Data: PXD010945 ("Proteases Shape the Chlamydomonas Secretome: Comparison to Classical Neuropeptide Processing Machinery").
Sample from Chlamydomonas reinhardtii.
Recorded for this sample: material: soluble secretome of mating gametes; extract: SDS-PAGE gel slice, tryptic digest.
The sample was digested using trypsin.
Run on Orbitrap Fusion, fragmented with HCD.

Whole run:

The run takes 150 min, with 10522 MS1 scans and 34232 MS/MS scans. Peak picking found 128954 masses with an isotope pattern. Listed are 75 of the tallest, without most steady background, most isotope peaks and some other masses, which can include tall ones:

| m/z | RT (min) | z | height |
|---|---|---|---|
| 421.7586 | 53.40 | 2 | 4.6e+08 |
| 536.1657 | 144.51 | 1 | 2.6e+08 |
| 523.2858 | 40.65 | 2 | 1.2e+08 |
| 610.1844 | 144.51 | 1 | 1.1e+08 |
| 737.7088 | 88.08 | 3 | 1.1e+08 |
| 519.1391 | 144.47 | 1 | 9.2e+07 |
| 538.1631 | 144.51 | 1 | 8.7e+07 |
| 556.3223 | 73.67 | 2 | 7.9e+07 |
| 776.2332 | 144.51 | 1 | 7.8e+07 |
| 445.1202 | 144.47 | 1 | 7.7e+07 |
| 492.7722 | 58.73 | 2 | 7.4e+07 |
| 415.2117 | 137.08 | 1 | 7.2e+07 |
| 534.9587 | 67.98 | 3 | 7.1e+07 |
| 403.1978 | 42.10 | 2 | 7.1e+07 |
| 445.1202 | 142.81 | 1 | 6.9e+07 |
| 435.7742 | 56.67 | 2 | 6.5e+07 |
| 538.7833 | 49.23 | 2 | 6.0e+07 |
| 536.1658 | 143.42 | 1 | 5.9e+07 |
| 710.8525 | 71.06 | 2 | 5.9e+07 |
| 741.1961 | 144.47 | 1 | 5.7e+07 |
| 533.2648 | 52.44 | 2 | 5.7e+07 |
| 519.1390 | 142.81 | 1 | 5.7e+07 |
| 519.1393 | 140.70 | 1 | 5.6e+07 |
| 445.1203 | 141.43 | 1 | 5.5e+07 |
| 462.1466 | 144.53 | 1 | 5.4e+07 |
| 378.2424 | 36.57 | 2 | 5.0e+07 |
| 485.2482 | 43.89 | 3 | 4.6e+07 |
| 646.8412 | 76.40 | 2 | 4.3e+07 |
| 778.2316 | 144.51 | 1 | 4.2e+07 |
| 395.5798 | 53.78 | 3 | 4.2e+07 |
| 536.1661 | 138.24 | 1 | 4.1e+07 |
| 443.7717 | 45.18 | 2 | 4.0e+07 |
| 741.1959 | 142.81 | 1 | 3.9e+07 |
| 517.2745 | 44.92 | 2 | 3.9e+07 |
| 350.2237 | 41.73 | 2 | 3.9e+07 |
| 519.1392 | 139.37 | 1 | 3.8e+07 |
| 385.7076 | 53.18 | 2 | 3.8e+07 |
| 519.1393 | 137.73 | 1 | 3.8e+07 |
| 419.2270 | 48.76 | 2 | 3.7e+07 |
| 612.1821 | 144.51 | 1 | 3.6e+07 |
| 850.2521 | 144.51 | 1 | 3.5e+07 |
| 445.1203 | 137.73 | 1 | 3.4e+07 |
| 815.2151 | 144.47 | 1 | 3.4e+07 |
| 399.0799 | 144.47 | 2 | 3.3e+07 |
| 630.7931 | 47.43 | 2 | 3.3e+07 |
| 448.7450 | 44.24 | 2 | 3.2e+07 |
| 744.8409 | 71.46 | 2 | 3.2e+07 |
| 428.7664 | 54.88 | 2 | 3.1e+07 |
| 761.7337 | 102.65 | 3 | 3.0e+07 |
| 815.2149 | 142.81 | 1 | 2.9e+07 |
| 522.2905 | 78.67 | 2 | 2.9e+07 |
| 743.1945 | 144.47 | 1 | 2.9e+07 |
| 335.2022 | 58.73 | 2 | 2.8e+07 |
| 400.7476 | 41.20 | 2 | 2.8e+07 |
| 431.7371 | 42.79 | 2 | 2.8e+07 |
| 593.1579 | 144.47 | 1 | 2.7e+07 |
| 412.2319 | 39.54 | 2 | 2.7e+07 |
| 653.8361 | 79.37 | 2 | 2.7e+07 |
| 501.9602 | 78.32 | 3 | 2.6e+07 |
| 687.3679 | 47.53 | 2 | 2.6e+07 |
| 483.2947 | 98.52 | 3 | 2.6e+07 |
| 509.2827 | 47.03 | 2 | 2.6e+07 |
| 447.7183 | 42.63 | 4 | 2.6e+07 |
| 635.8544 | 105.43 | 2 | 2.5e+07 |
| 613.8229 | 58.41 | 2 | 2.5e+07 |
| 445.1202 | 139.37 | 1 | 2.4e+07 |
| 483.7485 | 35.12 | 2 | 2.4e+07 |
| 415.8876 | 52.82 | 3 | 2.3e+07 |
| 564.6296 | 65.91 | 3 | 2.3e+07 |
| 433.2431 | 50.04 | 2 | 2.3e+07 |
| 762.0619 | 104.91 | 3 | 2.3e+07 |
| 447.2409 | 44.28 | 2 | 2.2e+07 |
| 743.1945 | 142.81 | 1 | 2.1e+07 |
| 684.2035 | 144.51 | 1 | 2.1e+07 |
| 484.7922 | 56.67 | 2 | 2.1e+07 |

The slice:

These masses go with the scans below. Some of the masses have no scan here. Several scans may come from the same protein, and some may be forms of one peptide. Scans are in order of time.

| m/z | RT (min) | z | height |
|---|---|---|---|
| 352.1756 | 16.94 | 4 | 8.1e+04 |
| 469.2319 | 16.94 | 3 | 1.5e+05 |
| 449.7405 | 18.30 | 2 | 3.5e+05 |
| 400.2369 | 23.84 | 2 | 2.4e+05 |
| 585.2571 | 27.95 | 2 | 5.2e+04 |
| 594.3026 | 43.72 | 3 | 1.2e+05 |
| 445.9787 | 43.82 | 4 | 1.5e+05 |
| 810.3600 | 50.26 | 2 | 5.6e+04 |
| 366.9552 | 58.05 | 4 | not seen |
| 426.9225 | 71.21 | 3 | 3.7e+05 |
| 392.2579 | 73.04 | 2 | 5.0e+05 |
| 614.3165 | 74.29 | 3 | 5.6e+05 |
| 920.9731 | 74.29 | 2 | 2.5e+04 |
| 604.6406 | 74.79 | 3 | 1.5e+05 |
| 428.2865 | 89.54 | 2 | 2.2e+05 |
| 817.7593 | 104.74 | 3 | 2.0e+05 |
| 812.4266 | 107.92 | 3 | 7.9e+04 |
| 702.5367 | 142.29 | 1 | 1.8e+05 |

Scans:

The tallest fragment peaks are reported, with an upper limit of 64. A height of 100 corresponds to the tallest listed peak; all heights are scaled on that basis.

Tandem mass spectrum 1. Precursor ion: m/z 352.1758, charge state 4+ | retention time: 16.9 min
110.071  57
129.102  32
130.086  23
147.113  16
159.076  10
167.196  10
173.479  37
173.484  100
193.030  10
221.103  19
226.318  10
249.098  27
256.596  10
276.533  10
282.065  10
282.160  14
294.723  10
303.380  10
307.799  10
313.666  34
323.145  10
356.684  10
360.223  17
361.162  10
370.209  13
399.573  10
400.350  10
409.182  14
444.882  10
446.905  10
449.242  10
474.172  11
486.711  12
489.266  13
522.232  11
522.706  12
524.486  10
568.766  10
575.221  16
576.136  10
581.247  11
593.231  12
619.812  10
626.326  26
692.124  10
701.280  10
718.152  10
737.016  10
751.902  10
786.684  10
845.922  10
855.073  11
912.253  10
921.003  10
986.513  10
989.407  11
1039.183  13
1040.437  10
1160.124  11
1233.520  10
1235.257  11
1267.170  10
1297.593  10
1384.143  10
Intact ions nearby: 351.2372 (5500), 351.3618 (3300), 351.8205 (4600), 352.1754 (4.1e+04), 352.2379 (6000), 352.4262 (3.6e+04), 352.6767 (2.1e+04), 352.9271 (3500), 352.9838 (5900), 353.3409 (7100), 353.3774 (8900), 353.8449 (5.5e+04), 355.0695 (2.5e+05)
Peak assignments: 110.071 imm H; 129.102 y1-H2O; 130.086 y1-NH3; 147.113 y1; 313.666 y6 2+; 323.145 b3; 360.223 y4; 370.209 y7 2+; 409.182 int HEAA; 449.242 y9 2+; 489.266 y5; 626.326 y6
Best match: GQHGESALHEAAAK
Conf.: 0.99

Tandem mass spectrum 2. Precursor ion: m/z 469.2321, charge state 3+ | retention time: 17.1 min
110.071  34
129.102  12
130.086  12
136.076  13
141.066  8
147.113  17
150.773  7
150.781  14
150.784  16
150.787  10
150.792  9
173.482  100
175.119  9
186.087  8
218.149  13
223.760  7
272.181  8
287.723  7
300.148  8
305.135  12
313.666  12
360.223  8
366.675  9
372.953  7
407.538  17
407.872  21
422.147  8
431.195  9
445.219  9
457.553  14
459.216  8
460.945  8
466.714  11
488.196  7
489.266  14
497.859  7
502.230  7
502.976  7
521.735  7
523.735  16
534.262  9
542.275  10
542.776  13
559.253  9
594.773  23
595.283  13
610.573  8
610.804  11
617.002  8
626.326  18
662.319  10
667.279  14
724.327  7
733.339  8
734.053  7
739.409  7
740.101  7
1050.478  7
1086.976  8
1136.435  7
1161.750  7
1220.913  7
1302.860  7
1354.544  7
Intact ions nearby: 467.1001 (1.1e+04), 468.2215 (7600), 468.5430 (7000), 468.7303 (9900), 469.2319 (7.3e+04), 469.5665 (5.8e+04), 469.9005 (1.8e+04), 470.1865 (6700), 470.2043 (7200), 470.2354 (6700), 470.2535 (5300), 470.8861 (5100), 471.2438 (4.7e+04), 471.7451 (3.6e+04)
The same neutral mass as scan 1, in a different charge state and at about the same time. Recurring here: that scan's y1, y4, y5, y6 and y6 2+.
Peak assignments: 110.071 imm H; 129.102 y1-H2O; 130.086 y1-NH3; 147.113 y1; 186.087 b2; 218.149 y2; 305.135 b3-H2O; 313.666 y6 2+; 360.223 y4; 407.538 y12 3+; 407.872 y12 3+ isotope; 459.216 b9 2+; 489.266 y5; 523.735 b10 2+; 542.275 y11 2+; 559.253 b11 2+; 594.773 b12 2+; 610.804 y12 2+; 626.326 y6; 667.279 b7; 739.409 y7
Best match: GQHGESALHEAAAK
Conf.: 0.99

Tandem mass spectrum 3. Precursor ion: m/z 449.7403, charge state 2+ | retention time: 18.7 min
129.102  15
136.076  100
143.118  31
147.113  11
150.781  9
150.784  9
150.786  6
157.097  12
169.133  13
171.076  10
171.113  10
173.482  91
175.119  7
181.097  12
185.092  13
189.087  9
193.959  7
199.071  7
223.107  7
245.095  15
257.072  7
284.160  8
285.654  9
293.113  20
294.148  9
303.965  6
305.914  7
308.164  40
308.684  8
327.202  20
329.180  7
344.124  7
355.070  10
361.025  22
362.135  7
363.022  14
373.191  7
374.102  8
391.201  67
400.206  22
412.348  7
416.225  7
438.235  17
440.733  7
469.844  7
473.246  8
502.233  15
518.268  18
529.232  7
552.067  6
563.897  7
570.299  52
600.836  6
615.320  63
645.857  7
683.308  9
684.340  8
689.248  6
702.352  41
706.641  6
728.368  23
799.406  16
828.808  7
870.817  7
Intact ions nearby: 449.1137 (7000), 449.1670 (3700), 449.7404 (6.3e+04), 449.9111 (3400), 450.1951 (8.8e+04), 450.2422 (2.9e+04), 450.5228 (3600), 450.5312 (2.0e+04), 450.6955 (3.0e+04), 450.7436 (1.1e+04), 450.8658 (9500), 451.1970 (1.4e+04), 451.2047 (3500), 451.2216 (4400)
Peak assignments: 169.133 a2; 175.119 y1; 284.160 b3; 308.164 y6 2+; 391.201 y8-H2O 2+; 400.206 y8 2+; 438.235 b5; 440.733 prec-H2O 2+; 518.268 y5; 615.320 y6; 684.340 y7-H2O; 702.352 y7; 799.406 y8
Best match: VPSPGTGQR
Conf.: 0.99

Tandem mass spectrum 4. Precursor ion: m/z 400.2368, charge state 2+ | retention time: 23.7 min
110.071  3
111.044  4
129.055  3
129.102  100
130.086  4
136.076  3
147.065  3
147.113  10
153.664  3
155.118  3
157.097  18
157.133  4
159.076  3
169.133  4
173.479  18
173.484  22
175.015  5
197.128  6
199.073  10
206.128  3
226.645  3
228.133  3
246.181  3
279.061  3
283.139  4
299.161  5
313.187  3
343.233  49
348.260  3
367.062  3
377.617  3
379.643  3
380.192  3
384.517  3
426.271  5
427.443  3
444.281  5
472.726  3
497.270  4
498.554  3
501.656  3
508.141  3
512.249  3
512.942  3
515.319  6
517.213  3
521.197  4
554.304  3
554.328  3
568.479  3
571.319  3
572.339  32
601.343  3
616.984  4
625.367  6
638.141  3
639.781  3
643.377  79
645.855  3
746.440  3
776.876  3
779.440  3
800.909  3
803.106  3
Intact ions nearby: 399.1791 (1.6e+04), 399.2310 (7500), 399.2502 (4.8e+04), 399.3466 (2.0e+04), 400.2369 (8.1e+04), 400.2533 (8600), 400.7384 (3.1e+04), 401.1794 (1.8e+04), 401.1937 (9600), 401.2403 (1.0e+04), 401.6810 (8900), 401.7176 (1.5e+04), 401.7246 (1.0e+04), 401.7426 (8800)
Peak assignments: 129.102 a2; 130.086 y1-NH3; 147.113 y1; 157.097 b2; 169.133 int PV-CO; 197.128 int PV; 228.133 b3; 246.181 y2; 313.187 y7-H2O 2+; 343.233 y3; 426.271 y4-H2O; 444.281 y4; 515.319 y5; 554.328 y6-H2O; 572.339 y6; 625.367 y7-H2O; 643.377 y7
Best match: GVAGATPVK
Conf.: 0.99

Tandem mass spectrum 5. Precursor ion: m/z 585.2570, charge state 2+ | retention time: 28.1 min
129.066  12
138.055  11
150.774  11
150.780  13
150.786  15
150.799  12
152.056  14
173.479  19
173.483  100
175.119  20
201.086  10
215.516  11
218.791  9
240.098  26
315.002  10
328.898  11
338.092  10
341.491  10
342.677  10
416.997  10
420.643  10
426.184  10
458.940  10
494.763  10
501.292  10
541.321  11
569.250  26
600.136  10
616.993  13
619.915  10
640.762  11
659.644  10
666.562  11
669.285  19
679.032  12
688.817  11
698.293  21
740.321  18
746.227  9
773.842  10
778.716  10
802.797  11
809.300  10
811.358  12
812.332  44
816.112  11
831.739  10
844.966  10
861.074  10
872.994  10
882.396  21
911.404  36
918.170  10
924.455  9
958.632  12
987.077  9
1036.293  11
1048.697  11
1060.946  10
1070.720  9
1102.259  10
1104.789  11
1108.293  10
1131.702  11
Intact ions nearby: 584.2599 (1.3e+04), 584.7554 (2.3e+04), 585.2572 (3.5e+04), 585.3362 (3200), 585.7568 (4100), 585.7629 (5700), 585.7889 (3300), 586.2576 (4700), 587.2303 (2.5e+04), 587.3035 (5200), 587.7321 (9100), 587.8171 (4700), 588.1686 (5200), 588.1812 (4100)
Peak assignments: 175.119 y1; 669.285 y5; 740.321 y6; 811.358 y7; 882.396 y8
Best match: SAEAAASEYDR
Conf.: 0.90
Apparently also in the isolation window: EQVNEC(cam)AYR/2 at m/z 584.76, with 569.250 y4; 698.293 y5; 812.332 y6; 911.404 y7

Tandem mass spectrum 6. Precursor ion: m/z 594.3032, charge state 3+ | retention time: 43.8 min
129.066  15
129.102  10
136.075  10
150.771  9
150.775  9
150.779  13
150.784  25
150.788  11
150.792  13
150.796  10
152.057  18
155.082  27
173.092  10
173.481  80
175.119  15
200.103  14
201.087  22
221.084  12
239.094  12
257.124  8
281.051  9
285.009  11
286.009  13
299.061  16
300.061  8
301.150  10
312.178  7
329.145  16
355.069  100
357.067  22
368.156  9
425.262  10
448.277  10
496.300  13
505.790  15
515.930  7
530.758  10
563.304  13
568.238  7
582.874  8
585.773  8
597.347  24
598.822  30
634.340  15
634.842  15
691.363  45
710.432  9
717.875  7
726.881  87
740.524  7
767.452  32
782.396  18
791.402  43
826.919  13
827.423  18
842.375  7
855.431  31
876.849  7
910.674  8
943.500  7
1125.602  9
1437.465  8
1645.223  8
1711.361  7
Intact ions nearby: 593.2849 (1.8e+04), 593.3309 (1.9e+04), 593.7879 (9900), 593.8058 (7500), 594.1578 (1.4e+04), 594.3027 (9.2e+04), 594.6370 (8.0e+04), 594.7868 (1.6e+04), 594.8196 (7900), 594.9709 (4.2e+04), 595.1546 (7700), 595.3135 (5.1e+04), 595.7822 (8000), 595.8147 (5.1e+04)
Peak assignments: 129.066 b2; 155.082 int TA-H2O; 173.092 int TA; 175.119 y1; 200.103 b3; 201.087 int AE; 257.124 int ANA; 301.150 a4; 312.178 y2; 329.145 b4; 425.262 y3; 448.277 y8 2+; 496.300 y4; 505.790 y9 2+; 563.304 y10 2+; 568.238 b7-NH3; 597.347 y5; 598.822 y11 2+; 634.340 y12 2+; 634.842 y12 2+ isotope; 691.363 y13 2+; 710.432 y6; 717.875 y14-H2O 2+; 726.881 y14 2+; 767.452 y7; 782.396 y15-H2O 2+; 791.402 y15 2+; 826.919 y16 2+; 827.423 y16 2+ isotope; 855.431 y17 2+; 1125.602 y10
Best match: AGAEANAADDKGLTALHR
Conf.: 0.99

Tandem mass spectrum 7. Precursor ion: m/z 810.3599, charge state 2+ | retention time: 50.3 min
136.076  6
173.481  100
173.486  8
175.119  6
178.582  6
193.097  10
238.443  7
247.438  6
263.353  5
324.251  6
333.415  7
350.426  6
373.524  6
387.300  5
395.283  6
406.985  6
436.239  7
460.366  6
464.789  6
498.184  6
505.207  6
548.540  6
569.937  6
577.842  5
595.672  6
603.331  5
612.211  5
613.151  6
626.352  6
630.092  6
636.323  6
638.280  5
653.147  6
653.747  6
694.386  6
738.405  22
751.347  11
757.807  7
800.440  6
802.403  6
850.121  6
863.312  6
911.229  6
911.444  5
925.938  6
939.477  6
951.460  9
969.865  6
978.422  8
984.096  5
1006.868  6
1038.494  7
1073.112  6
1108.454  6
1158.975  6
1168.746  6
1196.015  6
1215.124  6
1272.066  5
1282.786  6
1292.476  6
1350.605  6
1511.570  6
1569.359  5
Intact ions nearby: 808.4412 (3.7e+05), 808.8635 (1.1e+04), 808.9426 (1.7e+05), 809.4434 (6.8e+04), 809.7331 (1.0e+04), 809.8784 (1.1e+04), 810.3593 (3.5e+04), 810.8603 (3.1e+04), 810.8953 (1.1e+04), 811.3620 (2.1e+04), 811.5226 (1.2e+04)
Peak assignments: 136.076 imm Y; 193.097 a2; 436.239 y4; 636.323 y6; 751.347 y7; 951.460 y9; 1038.494 y10
Best match: GYVDM(ox)STVDEATSTK
Conf.: 0.90

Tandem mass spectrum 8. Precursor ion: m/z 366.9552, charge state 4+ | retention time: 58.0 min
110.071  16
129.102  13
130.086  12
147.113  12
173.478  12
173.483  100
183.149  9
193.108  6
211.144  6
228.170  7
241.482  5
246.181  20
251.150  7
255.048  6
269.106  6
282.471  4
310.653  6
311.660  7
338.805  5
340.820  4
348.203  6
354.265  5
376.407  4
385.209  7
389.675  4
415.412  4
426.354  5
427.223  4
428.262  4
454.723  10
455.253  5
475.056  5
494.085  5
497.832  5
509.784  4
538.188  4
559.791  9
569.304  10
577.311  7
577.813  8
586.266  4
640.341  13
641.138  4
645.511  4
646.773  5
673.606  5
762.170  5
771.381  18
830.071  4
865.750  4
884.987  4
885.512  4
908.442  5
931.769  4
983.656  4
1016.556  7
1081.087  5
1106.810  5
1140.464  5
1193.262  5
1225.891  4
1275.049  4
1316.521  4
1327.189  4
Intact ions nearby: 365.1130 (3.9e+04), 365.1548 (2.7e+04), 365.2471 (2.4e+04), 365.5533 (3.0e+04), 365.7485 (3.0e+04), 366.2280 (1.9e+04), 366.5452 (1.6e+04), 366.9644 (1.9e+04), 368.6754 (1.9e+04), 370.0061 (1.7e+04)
Peak assignments: 110.071 imm H; 129.102 y1-H2O; 130.086 y1-NH3; 147.113 y1; 228.170 y2-H2O; 246.181 y2; 385.209 y10 3+; 455.253 y12 3+; 577.311 y10 2+; 577.813 y10 2+ isotope; 885.512 y8; 1016.556 y9
Best match: TPLHMASLRPDVK
Conf.: 0.95

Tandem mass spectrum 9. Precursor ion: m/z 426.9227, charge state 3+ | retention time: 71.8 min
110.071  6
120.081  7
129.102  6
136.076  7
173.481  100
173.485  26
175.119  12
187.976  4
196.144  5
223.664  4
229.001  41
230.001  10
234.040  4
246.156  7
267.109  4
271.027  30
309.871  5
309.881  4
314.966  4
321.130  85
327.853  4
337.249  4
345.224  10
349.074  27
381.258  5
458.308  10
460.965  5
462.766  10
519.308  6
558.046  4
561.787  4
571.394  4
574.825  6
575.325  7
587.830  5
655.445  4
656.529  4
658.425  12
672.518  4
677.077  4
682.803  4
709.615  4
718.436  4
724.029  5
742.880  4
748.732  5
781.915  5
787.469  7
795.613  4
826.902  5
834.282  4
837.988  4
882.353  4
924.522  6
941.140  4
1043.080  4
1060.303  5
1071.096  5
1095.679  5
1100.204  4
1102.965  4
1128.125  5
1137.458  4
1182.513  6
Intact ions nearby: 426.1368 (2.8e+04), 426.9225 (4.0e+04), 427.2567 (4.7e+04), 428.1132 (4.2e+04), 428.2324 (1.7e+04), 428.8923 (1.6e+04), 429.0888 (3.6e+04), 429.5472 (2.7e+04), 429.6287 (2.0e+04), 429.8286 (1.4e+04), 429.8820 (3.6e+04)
Peak assignments: 110.071 imm H; 175.119 y1; 246.156 y2; 345.224 y3; 458.308 y4; 462.766 y8 2+; 519.308 y9 2+; 571.394 y5; 574.825 y10-NH3 2+; 575.325 y10-NH3 2+ isotope; 658.425 y6; 787.469 y7; 924.522 y8
Best match: IQLHESLLVAR
Conf.: 0.99

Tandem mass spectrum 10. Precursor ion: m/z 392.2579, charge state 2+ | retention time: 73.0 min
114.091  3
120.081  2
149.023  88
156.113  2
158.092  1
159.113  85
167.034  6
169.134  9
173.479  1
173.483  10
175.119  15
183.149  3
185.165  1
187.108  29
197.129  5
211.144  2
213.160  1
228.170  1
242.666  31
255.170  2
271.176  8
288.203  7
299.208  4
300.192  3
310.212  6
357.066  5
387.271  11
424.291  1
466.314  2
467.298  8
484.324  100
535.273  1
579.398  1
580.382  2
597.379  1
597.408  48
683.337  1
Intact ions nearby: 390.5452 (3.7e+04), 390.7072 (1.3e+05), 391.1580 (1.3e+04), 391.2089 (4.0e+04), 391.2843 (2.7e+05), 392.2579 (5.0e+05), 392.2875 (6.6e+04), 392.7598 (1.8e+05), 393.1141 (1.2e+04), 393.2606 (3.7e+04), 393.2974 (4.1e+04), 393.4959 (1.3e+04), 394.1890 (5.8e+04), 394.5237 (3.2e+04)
Peak assignments: 158.092 y1-NH3; 159.113 a2; 169.134 int PV-CO; 175.119 y1; 183.149 int LP-CO; 185.165 int VL-CO; 187.108 b2; 197.129 int PV; 211.144 int LP; 213.160 int VL; 242.666 y4 2+; 271.176 y2-NH3; 288.203 y2; 299.208 y5 2+; 300.192 b3; 310.212 int VLP; 387.271 y3; 466.314 y4-H2O; 467.298 y4-NH3; 484.324 y4; 580.382 y5-NH3; 597.408 y5
Best match: SVLPVLR
Conf.: 0.99

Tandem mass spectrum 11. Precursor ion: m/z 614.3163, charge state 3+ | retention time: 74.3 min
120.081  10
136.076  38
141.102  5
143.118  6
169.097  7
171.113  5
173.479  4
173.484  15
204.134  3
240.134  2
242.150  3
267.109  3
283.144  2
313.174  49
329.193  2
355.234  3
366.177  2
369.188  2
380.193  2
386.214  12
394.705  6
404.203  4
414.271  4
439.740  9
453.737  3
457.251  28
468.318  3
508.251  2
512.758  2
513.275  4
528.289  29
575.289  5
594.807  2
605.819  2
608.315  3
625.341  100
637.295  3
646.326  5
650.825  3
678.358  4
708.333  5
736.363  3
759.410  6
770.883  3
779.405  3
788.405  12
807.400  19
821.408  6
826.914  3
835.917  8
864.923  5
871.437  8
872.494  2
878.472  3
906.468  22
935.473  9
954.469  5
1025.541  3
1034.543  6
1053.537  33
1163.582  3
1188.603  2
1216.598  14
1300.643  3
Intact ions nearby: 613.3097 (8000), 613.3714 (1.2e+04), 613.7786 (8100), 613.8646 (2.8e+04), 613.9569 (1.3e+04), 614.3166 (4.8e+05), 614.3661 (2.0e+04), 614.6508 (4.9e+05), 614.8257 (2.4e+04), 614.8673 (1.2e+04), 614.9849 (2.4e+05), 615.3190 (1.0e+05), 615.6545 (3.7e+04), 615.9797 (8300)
Peak assignments: 120.081 imm F; 136.076 imm Y; 141.102 int PA-CO; 143.118 a2; 169.097 int PA; 171.113 b2; 240.134 int PAA; 242.150 int QL; 267.109 int HE; 313.174 y7 2+; 329.193 y3; 366.177 int HEV; 369.188 y4-NH3; 380.193 int LHE; 386.214 y4; 394.705 y8 2+; 404.203 b7 2+; 453.737 b8 2+; 457.251 y5; 508.251 int EQLH; 528.289 y6; 608.315 prec-H2O 3+; 625.341 y7; 650.825 y12 2+; 678.358 b6; 779.405 a7; 788.405 y8; 807.400 b7; 826.914 y15-H2O 2+; 835.917 y15 2+; 871.437 y16 2+; 878.472 a8; 906.468 b8; 935.473 y9; 1025.541 a9; 1034.543 y10; 1053.537 b9; 1163.582 y11; 1188.603 a10; 1216.598 b10; 1300.643 y12
Best match: VAEQLHEVFYPAAGGPR
Conf.: 0.99

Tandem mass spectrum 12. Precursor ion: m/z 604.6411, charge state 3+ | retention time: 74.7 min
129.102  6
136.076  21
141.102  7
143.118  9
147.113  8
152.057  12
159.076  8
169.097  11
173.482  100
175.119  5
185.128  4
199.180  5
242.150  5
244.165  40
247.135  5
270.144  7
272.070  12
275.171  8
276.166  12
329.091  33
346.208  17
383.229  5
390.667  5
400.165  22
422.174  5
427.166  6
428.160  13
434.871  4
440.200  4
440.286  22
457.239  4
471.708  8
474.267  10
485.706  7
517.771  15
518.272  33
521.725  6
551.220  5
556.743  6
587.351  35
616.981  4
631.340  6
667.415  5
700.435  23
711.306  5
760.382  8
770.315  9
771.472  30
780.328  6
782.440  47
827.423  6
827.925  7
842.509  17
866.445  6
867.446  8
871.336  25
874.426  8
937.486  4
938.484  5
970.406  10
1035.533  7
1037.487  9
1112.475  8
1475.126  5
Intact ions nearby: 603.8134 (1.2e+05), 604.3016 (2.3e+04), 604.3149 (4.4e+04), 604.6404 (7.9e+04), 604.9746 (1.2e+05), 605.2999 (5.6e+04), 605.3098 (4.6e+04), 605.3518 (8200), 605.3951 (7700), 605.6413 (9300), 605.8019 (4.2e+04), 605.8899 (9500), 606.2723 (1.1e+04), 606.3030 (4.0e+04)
Peak assignments: 129.102 y1-H2O; 147.113 y1; 159.076 b2; 242.150 int VAA; 275.171 y3; 346.208 y4; 427.166 b9-H2O 2+; 457.239 y5-NH3; 474.267 y5; 485.706 b10 2+; 551.220 b6-H2O; 556.743 b12 2+; 587.351 y6; 700.435 y7; 711.306 b8; 771.472 y8; 827.423 y17 2+; 827.925 y17 2+ isotope; 842.509 y9; 871.336 b9; 970.406 b10; 1112.475 b12
Best match: ASSEGHAAC(cam)VAALLQAGAK
Conf.: 0.99
Apparently also in the isolation window: GLYNEDDILR/2 at m/z 604.30, with 175.119 y1; 631.340 y5; 760.382 y6; 874.426 y7; 1037.487 y8

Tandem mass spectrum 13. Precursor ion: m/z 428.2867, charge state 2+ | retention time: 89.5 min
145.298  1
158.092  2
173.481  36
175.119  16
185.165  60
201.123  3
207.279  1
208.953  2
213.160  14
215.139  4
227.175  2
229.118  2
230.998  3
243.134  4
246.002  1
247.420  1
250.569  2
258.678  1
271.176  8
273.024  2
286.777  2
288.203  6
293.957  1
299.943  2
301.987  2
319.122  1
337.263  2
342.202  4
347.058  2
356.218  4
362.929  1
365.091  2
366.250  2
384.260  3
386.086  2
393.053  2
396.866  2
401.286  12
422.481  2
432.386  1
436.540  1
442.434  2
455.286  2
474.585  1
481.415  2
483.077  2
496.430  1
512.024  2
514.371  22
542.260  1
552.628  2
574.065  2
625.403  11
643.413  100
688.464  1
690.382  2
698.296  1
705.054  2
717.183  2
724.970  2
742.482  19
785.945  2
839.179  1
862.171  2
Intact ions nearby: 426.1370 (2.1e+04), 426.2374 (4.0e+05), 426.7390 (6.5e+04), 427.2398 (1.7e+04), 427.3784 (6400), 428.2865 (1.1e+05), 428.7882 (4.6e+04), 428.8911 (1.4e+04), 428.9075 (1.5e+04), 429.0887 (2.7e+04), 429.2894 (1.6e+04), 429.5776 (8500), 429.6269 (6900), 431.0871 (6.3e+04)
Peak assignments: 158.092 y1-NH3; 175.119 y1; 185.165 a2; 201.123 int VE-CO; 213.160 b2; 215.139 int EL-CO; 227.175 int LL; 229.118 int VE; 243.134 int EL; 271.176 y2-NH3; 288.203 y2; 342.202 b3; 356.218 int ELL; 384.260 y3-NH3; 401.286 y3; 455.286 b4; 514.371 y4; 625.403 y5-H2O; 643.413 y5; 742.482 y6
Best match: LVELLLR
Conf.: 0.98

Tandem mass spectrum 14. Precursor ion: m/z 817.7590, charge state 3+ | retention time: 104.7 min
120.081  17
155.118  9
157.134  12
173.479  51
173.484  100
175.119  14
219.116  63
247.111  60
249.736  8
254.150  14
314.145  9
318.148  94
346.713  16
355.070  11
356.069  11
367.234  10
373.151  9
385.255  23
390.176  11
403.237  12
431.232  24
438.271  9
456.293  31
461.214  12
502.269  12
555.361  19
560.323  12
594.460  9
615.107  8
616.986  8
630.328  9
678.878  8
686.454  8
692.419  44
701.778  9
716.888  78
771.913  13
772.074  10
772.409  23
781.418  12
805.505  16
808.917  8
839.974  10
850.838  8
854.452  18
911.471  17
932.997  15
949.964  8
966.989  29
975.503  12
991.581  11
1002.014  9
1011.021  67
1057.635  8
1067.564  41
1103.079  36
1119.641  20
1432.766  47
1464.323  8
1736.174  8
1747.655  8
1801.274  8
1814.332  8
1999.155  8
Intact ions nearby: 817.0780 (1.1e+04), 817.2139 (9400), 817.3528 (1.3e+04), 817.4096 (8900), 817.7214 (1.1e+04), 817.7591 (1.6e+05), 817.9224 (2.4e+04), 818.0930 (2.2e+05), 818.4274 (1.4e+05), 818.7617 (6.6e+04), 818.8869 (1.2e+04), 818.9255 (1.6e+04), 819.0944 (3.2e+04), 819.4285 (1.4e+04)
Peak assignments: 120.081 imm F; 175.119 y1; 219.116 a2; 247.111 b2; 254.150 b3-CH4SO; 314.145 int AQN; 318.148 b3; 346.713 y6 2+; 367.234 b4-CH4SO; 385.255 y3; 390.176 int QNF; 403.237 a4; 431.232 b4; 438.271 b5-CH4SO; 456.293 y4; 461.214 int AQNF; 502.269 b5; 555.361 y5; 560.323 y10 2+; 630.328 b6; 692.419 y6; 716.888 y13 2+; 771.913 y14-H2O 2+; 772.409 y14-NH3 2+; 805.505 y7; 854.452 y15 2+; 911.471 y16 2+; 966.989 y17-NH3 2+; 975.503 y17 2+; 991.581 y8; 1002.014 y18-H2O 2+; 1011.021 y18 2+; 1067.564 y19 2+; 1103.079 y20 2+; 1119.641 y10; 1432.766 y13
Best match: M(ox)VAIAQNFQPTDGAWIHVAPLR
Conf.: 0.99

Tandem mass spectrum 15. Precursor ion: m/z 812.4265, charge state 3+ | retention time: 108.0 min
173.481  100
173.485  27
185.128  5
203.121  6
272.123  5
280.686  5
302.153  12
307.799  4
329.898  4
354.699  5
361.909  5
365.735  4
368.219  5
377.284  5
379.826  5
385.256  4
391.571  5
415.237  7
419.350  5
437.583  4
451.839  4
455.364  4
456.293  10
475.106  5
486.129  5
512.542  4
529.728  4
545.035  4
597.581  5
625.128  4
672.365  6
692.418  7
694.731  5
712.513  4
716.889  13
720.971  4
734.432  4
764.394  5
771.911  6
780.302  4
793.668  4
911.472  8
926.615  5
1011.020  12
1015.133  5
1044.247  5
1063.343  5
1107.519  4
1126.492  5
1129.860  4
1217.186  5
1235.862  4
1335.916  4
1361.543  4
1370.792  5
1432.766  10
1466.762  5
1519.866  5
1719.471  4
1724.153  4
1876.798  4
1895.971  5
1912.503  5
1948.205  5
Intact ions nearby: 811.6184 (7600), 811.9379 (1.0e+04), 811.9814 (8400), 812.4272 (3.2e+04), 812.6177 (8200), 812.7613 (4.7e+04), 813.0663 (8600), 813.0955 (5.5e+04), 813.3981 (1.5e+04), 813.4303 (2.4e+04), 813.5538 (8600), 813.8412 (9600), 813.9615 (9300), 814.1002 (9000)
Compared with scan 14, the neutral mass is about 16.00 Da lighter. Shared peaks include scan 14's y3, y4, y6, y13, y13 2+, y16 2+ and y18 2+. Shifted by that mass: that scan's b3 to 302.153, b4 to 415.237.
Peak assignments: 203.121 a2; 302.153 b3; 385.256 y3; 415.237 b4; 456.293 y4; 692.418 y6; 716.889 y13 2+; 771.911 y14-H2O 2+; 911.472 y16 2+; 1011.020 y18 2+; 1432.766 y13
Best match: MVAIAQNFQPTDGAWIHVAPLR
Conf.: 0.90

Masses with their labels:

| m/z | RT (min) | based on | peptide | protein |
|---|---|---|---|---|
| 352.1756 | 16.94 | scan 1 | GQHGESALHEAAAK | Uncharacterized protein (A0A2K3CRC2) |
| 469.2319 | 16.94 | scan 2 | GQHGESALHEAAAK | Uncharacterized protein (A0A2K3CRC2) |
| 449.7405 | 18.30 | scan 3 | VPSPGTGQR | Uncharacterized protein (A0A2K3DEL6) |
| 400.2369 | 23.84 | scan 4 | GVAGATPVK | Uncharacterized protein (A0A2K3DEL6) |
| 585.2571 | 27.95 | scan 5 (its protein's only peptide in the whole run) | SAEAAASEYDR | Uncharacterized protein (A0A2K3DIY0) (rests on one peptide) |
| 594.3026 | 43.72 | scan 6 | AGAEANAADDKGLTALHR | Uncharacterized protein (A0A2K3CRC2) |
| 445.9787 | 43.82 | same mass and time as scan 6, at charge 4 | AGAEANAADDKGLTALHR | Uncharacterized protein (A0A2K3CRC2) |
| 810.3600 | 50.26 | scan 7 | GYVDM(ox)STVDEATSTK | Uncharacterized protein (A0A2K3D7G8) |
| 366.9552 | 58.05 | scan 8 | TPLHMASLRPDVK | Uncharacterized protein (A0A2K3CRC2) |
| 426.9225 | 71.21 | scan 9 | IQLHESLLVAR | Uncharacterized protein (A0A2K3DEL6) |
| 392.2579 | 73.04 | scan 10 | SVLPVLR | Uncharacterized protein (A0A2K3DEL6) |
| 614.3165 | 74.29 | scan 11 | VAEQLHEVFYPAAGGPR | Uncharacterized protein (A0A2K3DEL6) |
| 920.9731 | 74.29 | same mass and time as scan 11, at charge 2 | VAEQLHEVFYPAAGGPR | Uncharacterized protein (A0A2K3DEL6) |
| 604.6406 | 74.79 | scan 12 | ASSEGHAAC(cam)VAALLQAGAK | Uncharacterized protein (A0A2K3CRC2) |
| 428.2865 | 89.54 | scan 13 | LVELLLR | Uncharacterized protein (A0A2K3CRC2) |
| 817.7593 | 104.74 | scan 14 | M(ox)VAIAQNFQPTDGAWIHVAPLR | Uncharacterized protein (A0A2K3DEL6) |
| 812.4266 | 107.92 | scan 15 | MVAIAQNFQPTDGAWIHVAPLR | Uncharacterized protein (A0A2K3DEL6) |
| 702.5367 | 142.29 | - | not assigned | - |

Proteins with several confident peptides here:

- Scans 1, 2, 6, 8, 12 and 13: 5 peptides of Uncharacterized protein (CHLRE_17g735350v5, A0A2K3CRC2). These scans cover residues 152-171, 180-193, 205-222 and 256-274 of its 371 residues.
- Scans 3, 4, 9, 10, 11, 14 and 15: 6 peptides of Uncharacterized protein (CHLRE_09g396438v5, A0A2K3DEL6). These scans cover residues 1748-1756, 1785-1801, 1820-1839 and 1873-1901 of its 1939 residues.